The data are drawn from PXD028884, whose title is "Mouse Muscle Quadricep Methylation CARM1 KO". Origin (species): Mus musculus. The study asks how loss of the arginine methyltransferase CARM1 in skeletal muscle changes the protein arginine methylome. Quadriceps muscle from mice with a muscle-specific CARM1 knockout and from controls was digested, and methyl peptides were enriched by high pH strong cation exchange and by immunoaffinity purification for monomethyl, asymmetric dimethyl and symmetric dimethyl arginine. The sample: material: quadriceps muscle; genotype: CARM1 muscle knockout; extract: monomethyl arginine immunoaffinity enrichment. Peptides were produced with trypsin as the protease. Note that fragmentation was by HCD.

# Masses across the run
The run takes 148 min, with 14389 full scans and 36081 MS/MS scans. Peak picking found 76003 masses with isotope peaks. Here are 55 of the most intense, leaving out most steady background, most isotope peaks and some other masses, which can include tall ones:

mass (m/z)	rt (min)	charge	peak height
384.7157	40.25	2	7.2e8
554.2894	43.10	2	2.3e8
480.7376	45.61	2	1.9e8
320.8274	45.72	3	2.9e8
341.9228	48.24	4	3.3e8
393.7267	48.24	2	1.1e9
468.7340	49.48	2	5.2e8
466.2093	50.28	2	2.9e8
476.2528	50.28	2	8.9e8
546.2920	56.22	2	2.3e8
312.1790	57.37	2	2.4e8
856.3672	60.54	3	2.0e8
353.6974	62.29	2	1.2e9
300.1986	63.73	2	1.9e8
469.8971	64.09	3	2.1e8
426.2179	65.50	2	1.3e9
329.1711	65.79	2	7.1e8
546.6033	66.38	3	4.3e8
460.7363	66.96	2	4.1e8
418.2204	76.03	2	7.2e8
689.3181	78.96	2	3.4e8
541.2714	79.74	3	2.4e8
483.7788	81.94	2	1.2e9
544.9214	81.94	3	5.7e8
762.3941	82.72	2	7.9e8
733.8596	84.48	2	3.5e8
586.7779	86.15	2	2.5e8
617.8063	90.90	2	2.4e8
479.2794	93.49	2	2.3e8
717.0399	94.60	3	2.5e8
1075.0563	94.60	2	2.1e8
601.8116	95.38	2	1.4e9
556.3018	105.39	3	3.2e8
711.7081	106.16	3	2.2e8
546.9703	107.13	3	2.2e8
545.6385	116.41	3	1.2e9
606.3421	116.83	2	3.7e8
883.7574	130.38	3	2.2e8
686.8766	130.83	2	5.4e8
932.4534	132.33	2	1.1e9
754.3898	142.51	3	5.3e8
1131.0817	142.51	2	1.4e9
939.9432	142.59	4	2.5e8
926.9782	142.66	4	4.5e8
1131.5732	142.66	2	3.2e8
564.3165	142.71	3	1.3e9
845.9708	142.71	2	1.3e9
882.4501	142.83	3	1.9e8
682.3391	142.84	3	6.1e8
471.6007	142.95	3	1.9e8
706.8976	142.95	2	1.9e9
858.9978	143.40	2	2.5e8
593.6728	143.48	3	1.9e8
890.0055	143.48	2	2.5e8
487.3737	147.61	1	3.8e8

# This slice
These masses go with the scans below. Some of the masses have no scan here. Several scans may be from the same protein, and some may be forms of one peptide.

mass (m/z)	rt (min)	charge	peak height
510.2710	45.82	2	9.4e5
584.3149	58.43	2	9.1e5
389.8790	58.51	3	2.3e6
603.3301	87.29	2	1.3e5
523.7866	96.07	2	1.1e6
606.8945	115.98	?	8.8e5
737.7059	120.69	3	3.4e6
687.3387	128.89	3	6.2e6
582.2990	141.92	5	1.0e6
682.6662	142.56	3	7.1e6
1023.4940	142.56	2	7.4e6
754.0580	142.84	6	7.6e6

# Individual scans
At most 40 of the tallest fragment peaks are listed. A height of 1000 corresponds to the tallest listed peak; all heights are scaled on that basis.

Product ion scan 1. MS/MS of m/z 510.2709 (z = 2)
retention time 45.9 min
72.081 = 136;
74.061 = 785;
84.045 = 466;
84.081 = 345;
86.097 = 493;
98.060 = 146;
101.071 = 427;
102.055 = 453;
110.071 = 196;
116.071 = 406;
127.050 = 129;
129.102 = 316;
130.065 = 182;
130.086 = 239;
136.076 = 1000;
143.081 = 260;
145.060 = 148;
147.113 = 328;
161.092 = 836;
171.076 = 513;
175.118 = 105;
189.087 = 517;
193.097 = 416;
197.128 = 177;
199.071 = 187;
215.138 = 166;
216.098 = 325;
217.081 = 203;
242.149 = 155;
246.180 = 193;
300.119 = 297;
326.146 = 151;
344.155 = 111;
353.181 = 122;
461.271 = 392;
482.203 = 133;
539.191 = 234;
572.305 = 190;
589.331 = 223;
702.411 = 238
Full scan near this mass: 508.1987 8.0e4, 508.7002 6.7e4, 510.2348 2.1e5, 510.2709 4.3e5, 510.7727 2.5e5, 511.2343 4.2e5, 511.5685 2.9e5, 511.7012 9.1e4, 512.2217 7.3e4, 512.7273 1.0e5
Assignments: 147.113 is y1+ +K, 246.180 is y2+ +V, 461.271 is y4+ +SQ, 589.331 is y5+ +Q, 702.411 is y6+ +I, 189.087 is b2+ +TS, 129.102 is y1-H2O+, 130.086 is y1-NH3+, 572.305 is y5-NH3+, 171.076 is b2-H2O+, 300.119 is b3-H2O+, 74.061 is a1+, 161.092 is a2+, 199.071 is internal-SE-H2O, 216.098 is internal-QS, 217.081 is internal-SE, 242.149 is internal-IQ, 326.146 is internal-QSQ-H2O, 344.155 is internal-QSQ, 72.081 is imm(V), 84.045 is imm(E-H2O), 84.081 is imm(K-NH3), 86.097 is imm(L/I), 101.071 is imm(Q), 102.055 is imm(E)
Assignment: TSEIQSQVK (0.99)

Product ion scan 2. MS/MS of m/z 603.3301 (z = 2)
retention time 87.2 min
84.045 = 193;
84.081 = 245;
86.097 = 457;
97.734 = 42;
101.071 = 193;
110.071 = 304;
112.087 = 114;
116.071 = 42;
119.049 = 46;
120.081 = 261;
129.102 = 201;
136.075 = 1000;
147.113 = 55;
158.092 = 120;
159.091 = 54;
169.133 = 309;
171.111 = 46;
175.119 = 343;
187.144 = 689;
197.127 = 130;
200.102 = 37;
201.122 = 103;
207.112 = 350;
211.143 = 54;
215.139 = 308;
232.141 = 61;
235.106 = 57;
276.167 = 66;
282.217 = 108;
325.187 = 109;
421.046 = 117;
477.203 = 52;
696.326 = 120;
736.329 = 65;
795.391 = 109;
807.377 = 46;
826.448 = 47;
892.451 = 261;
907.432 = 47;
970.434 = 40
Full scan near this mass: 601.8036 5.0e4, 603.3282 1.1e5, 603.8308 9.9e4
Assignments: 175.119 is y1+ +R, 276.167 is y2+ +T, 696.326 is y5+ +QYE, 795.391 is y6+ +V, 892.451 is y7+ +P, 215.139 is b2+ +TI, 158.092 is y1-NH3+, 197.127 is b2-H2O+, 187.144 is a2+, 325.187 is internal-PVQ, 84.045 is imm(E-H2O), 86.097 is imm(L/I), 101.071 is imm(Q), 112.087 is imm(R-NH3), 136.075 is imm(Y)
Assignment: TIVPVQYETR (0.99)

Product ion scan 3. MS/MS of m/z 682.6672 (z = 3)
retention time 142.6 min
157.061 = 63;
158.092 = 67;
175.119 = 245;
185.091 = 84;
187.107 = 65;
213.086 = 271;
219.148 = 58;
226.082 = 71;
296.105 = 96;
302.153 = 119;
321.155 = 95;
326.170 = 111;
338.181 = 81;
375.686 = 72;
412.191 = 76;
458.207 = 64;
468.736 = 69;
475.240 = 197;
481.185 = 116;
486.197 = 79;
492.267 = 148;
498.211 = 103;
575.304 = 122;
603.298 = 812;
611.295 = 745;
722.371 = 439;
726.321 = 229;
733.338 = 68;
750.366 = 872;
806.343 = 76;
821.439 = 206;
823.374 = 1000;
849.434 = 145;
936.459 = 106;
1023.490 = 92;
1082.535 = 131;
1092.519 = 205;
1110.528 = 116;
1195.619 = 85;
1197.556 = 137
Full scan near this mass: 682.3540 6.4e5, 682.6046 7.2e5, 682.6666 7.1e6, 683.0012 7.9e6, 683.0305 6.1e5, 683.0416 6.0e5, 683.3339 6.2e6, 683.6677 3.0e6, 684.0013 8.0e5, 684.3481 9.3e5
Assignments: 175.119 is y1+ +R, 338.181 is y2+ +Y, 498.211 is y3+ +C[+57.0215], 611.295 is y4+ +I, 726.321 is y5+ +D, 823.374 is y6+ +P, 412.191 is y6++, 1197.556 is y10+, 475.240 is b5+, 603.298 is b6+ +Q, 302.153 is b6++, 750.366 is b7+ +F, 375.686 is b7++, 849.434 is b8+ +V, 936.459 is b9+ +S, 468.736 is b9++, 1023.490 is b10+ +S, 1110.528 is b11+ +S, 158.092 is y1-NH3+, 321.155 is y2-NH3+, 481.185 is y3-NH3+, 806.343 is y6-NH3+, 733.338 is b7-NH3+, 1092.519 is b11-H2O+, 575.304 is a6+, 722.371 is a7+, 821.439 is a8+, 1082.535 is a11+, 185.091 is internal-PD-CO, 187.107 is internal-VS, 213.086 is internal-PD, 326.170 is internal-LPD, 486.197 is internal-PDIC[+57.0215]
Assignment: GRGGFQFVSSSLPDIC[+57.0215]YR (0.99)

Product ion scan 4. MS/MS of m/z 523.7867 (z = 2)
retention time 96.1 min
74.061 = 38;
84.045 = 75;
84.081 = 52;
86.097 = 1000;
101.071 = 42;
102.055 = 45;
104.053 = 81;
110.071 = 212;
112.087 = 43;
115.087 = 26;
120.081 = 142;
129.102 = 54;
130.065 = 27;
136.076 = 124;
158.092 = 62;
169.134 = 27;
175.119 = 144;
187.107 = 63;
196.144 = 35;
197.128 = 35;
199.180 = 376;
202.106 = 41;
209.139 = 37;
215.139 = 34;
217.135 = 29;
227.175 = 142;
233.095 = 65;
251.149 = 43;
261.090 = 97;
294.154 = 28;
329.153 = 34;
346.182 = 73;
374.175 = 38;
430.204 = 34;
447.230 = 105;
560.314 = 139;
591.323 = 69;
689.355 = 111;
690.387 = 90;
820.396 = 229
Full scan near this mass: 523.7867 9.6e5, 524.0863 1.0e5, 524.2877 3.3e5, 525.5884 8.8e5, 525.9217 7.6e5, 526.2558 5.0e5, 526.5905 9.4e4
Assignments: 175.119 is y1+ +R, 346.182 is y4+ +GGG, 447.230 is y5+ +T, 560.314 is y6+ +L, 689.355 is y7+ +E, 820.396 is y8+ +M, 227.175 is b2+ +LI, 158.092 is y1-NH3+, 329.153 is y4-NH3+, 430.204 is y5-NH3+, 199.180 is a2+, 197.128 is internal-LT-H2O, 215.139 is internal-LT, 233.095 is internal-ME-CO, 261.090 is internal-ME, 374.175 is internal-IME, 74.061 is imm(T), 84.045 is imm(E-H2O), 86.097 is imm(L/I), 102.055 is imm(E), 104.053 is imm(M), 112.087 is imm(R-NH3)
Assignment: LIMELTGGGR (0.99)

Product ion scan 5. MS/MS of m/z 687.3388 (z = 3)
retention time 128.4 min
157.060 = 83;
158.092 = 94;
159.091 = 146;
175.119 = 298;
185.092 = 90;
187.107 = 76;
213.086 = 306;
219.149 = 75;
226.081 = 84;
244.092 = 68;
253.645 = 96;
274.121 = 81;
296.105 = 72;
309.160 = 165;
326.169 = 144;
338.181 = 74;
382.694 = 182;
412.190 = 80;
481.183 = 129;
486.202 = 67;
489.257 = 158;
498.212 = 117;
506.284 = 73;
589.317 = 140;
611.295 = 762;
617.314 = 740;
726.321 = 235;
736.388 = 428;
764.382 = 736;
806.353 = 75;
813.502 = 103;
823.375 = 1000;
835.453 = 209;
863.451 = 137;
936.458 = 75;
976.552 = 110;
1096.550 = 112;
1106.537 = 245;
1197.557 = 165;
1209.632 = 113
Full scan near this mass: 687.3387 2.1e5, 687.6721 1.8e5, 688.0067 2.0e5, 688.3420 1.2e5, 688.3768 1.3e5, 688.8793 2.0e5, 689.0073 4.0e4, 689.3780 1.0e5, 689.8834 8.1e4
Compared with scan 3, this peptide measures about 14.01 Da heavier. Recurring here: that scan's y1+, y2+, y3+, y4+, y5+, y6+, y6++ and y10+. Shifted by that mass, divided by the ion's charge: scan 3's b5+ to 489.257, b6+ to 617.314, b6++ to 309.160, b7+ to 764.382, b7++ to 382.694.
Assignments: 175.119 is y1+ +R, 338.181 is y2+ +Y, 498.212 is y3+ +C[+57.0215], 611.295 is y4+ +I, 726.321 is y5+ +D, 823.375 is y6+ +P, 412.190 is y6++, 936.458 is y7+ +L, 1197.557 is y10+ +SSS, 489.257 is b5+, 617.314 is b6+ +Q, 309.160 is b6++, 764.382 is b7+ +F, 382.694 is b7++, 863.451 is b8+ +V, 158.092 is y1-NH3+, 481.183 is y3-NH3+, 806.353 is y6-NH3+, 1106.537 is b11-H2O+, 589.317 is a6+, 736.388 is a7+, 835.453 is a8+, 185.092 is internal-PD-CO, 187.107 is internal-VS, 213.086 is internal-PD, 274.121 is internal-IC[+57.0215], 326.169 is internal-LPD, 486.202 is internal-PDIC[+57.0215]
Assignment: GR[+14.0157]GGFQFVSSSLPDIC[+57.0215]YR (0.85); or something else (0.15)

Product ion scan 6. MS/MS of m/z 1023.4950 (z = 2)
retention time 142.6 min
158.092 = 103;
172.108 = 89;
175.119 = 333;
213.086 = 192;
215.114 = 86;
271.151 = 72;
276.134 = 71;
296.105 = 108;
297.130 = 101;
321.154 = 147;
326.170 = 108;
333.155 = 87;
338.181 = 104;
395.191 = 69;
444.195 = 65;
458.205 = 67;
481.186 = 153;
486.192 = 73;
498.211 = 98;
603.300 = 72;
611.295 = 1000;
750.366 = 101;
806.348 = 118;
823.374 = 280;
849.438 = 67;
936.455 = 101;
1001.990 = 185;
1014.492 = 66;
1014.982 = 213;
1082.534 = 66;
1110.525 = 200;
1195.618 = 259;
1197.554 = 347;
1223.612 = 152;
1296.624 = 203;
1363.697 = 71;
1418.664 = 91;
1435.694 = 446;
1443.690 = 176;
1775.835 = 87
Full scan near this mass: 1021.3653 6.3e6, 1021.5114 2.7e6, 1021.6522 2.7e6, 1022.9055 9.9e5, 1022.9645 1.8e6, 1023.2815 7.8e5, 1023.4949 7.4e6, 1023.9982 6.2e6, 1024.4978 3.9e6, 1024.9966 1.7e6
The same neutral mass as scan 3, in a different charge state and at about the same time. Recurring here: that scan's b8+, b11+, y1+, y2+, y3+, y4+, y6+ and y10+.
Assignments: 175.119 is y1+ +R, 338.181 is y2+ +Y, 498.211 is y3+ +C[+57.0215], 611.295 is y4+ +I, 823.374 is y6+ +PD, 1197.554 is y10+, 1296.624 is y11+ +V, 1443.690 is y12+ +F, 1775.835 is y15+ +GFQ, 271.151 is b3+ +GRG, 603.300 is b6+ +GFQ, 750.366 is b7+ +F, 849.438 is b8+ +V, 1110.525 is b11+ +SSS, 1223.612 is b12+ +L, 1435.694 is b14+ +PD, 158.092 is y1-NH3+, 321.154 is y2-NH3+, 481.186 is y3-NH3+, 806.348 is y6-NH3+, 1418.664 is b14-NH3+, 1082.534 is a11+, 1195.618 is a12+, 1014.492 is precursor-H2O++, 1014.982 is precursor-NH3++, 213.086 is internal-PD, 276.134 is internal-FQ, 326.170 is internal-LPD, 333.155 is internal-GFQ
Assignment: GRGGFQFVSSSLPDIC[+57.0215]YR (0.99)

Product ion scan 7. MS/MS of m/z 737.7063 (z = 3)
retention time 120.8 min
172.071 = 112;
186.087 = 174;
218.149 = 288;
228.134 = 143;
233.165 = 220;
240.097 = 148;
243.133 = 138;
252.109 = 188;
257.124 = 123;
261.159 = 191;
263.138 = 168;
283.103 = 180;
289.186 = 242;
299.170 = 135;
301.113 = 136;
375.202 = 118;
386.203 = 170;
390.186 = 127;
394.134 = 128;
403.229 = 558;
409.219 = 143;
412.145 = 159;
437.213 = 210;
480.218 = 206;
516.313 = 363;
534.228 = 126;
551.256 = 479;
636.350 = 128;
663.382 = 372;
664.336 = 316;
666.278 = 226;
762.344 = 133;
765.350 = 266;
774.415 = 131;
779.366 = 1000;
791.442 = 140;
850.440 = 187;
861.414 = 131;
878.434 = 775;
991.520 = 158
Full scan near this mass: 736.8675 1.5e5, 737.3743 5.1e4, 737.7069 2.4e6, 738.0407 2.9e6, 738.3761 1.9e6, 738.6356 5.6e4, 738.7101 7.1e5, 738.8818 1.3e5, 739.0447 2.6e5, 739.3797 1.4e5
Assignments: 218.149 is y2+ +AK, 289.186 is y3+ +A, 403.229 is y4+ +N, 516.313 is y5+ +I, 663.382 is y6+ +F, 791.442 is y7+ +Q, 437.213 is b4+, 551.256 is b5+ +N, 664.336 is b6+ +I, 779.366 is b7+ +D, 390.186 is b7++, 878.434 is b8+ +V, 991.520 is b9+ +L, 386.203 is y4-NH3+, 774.415 is y7-NH3+, 534.228 is b5-NH3+, 762.344 is b7-NH3+, 861.414 is b8-NH3+, 409.219 is a4+, 850.440 is a8+, 172.071 is internal-GN, 186.087 is internal-NA, 228.134 is internal-NI, 233.165 is internal-FI-CO, 243.133 is internal-LE, 252.109 is internal-HN, 257.124 is internal-NAA, 261.159 is internal-FI, 283.103 is internal-EGN-H2O, 299.170 is internal-INA, 301.113 is internal-EGN, 375.202 is internal-FIN, 480.218 is internal-HNID
Assignment: LGEHNIDVLEGNEQFINAAK (0.99)

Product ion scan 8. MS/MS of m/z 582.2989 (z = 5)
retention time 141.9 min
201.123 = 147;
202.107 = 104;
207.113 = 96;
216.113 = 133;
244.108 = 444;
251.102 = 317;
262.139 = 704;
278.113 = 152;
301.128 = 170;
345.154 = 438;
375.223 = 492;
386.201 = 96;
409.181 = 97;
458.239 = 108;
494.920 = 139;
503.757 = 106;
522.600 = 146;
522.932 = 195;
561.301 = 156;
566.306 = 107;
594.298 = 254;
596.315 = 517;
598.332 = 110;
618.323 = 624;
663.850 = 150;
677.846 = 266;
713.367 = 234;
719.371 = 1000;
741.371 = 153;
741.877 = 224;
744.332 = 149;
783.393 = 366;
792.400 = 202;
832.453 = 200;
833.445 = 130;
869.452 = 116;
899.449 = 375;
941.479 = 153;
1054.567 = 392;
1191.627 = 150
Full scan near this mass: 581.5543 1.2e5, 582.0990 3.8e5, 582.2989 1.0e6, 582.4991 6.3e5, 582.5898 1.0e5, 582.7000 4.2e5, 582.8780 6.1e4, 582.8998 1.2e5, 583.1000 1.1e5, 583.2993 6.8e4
Assignments: 262.139 is y2+ +DK, 375.223 is y3+ +L, 561.301 is y4+ +W, 618.323 is y5+ +G, 719.371 is y6+ +T, 832.453 is y7+ +I, 386.201 is b4+, 594.298 is b6+ +AH, 741.371 is b7+ +F, 941.479 is b9+ +SL, 1054.567 is b10+ +I, 1191.627 is b11+ +H, 596.315 is b11++, 677.846 is b12++ +Y, 713.367 is b13++ +A, 741.877 is b14++ +G, 494.920 is b14+++, 792.400 is b15++ +T, 899.449 is b17++ +VD, 783.393 is b15-H2O++, 566.306 is a6+, 201.123 is internal-SL, 216.113 is internal-GW-CO, 244.108 is internal-GW, 278.113 is internal-YN, 301.128 is internal-HY, 345.154 is internal-TGW, 409.181 is internal-AEAH, 458.239 is internal-ITGW
Assignment: GKAEAHFSLIHYAGTVDYNITGWLDK selected as M+1 (0.90)

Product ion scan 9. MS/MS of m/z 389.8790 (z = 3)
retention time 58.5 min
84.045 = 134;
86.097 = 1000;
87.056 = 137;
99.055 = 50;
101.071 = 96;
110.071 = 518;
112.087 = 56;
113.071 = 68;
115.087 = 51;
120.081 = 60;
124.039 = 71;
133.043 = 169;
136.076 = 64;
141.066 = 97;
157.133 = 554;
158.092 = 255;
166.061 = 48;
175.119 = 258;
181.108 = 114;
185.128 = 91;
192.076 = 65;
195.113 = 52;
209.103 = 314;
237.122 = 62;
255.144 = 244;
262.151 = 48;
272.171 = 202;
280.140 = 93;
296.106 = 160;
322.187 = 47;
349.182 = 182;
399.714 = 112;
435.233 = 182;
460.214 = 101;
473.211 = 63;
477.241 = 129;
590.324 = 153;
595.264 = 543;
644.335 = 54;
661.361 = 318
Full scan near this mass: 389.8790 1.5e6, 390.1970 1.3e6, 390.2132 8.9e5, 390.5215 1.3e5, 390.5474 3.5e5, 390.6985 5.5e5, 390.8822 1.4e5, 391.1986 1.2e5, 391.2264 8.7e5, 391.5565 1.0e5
Assignments: 175.119 is y1+ +R, 262.151 is y2+ +S, 349.182 is y3+ +S, 477.241 is y4+ +Q, 590.324 is y5+ +L, 661.361 is y6+ +A, 399.714 is y7++ +H, 435.233 is y8++ +A, 460.214 is y4-NH3+, 644.335 is y6-NH3+, 87.056 is a1+, 158.092 is a2+, 157.133 is internal-AL-CO, 181.108 is internal-AH-CO, 185.128 is internal-AL, 209.103 is internal-AH, 280.140 is internal-AHA, 322.187 is internal-LAH, 84.045 is imm(Q-NH3), 86.097 is imm(L/I), 101.071 is imm(Q), 110.071 is imm(H), 112.087 is imm(R-NH3)
Assignment: NALAHALQSSR (0.99)

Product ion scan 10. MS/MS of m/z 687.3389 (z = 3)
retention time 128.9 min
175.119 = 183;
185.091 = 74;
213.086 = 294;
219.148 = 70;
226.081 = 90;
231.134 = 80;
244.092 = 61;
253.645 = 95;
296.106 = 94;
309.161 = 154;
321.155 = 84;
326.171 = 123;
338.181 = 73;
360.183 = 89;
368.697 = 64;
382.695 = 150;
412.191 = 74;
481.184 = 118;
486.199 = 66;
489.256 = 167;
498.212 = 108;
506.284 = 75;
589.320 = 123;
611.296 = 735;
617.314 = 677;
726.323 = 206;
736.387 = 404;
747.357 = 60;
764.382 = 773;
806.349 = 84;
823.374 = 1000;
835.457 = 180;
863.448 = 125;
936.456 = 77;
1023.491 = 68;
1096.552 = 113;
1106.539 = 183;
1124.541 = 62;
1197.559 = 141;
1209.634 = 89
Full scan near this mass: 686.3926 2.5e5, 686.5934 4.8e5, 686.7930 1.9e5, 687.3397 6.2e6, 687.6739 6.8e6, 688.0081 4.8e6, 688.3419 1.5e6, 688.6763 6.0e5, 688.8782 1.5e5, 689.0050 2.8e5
Same precursor as scan 5. The peaks in common include scan 5's y2+, y3+, y4+, y5+, y6+, y6++, y7+ and y10+.
Assignments: 175.119 is y1+ +R, 338.181 is y2+ +Y, 498.212 is y3+ +C[+57.0215], 611.296 is y4+ +I, 726.323 is y5+ +D, 823.374 is y6+ +P, 412.191 is y6++, 936.456 is y7+ +L, 1023.491 is y8+ +S, 1197.559 is y10+ +SS, 489.256 is b5+, 617.314 is b6+ +Q, 309.161 is b6++, 764.382 is b7+ +F, 382.695 is b7++, 863.448 is b8+ +V, 1124.541 is b11+ +SSS, 321.155 is y2-NH3+, 481.184 is y3-NH3+, 806.349 is y6-NH3+, 747.357 is b7-NH3+, 1106.539 is b11-H2O+, 589.320 is a6+, 736.387 is a7+, 835.457 is a8+, 1096.552 is a11+, 185.091 is internal-PD-CO, 213.086 is internal-PD, 326.171 is internal-LPD, 486.199 is internal-PDIC[+57.0215]
Assignment: GR[+14.0157]GGFQFVSSSLPDIC[+57.0215]YR (0.85); or something else (0.15)

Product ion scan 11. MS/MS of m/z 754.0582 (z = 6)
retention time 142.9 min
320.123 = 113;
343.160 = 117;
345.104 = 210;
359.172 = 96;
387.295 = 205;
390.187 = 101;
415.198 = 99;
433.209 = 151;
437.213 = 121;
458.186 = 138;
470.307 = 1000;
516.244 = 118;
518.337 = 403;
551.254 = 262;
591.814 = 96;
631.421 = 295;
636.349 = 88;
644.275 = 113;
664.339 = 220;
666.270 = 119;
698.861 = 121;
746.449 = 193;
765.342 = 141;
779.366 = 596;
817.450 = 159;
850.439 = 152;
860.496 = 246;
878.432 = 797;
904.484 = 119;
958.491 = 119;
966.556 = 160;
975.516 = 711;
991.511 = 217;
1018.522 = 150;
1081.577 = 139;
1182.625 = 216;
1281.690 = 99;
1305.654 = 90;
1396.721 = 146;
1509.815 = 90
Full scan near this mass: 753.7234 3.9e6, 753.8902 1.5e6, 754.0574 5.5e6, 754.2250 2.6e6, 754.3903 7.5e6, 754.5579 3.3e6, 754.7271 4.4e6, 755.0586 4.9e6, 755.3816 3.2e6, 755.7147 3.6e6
Assignments: none
Assignment: unknown

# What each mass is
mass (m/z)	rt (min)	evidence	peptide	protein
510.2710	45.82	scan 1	TSEIQSQVK	Apoa2
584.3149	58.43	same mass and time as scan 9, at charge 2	NALAHALQSSR	Myh2 (or a close relative)
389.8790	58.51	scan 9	NALAHALQSSR	Myh2 (or a close relative)
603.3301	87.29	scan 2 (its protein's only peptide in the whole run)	TIVPVQYETR	Capn3 (rests on one peptide)
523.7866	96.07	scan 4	LIMELTGGGR	Myoz1
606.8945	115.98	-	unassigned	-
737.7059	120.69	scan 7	LGEHNIDVLEGNEQFINAAK	Trypsin (P00761) of Sus scrofa, a contaminant
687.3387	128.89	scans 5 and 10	GR[+14.0157]GGFQFVSSSLPDIC[+57.0215]YR	a variant or close relative of Cnbp
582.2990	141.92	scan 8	GKAEAHFSLIHYAGTVDYNITGWLDK selected as M+1	Myh2
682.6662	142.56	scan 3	GRGGFQFVSSSLPDIC[+57.0215]YR	a variant or close relative of Cnbp
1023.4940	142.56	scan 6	GRGGFQFVSSSLPDIC[+57.0215]YR	a variant or close relative of Cnbp
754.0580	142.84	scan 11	unassigned	-

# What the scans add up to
- Scans 8 and 9: 2 peptides of Myosin-2 (Myh2, G3UW82). These scans cover residues 574-599 and 1334-1344 of its 1942 residues. 1 of the peptides could also come from a close relative.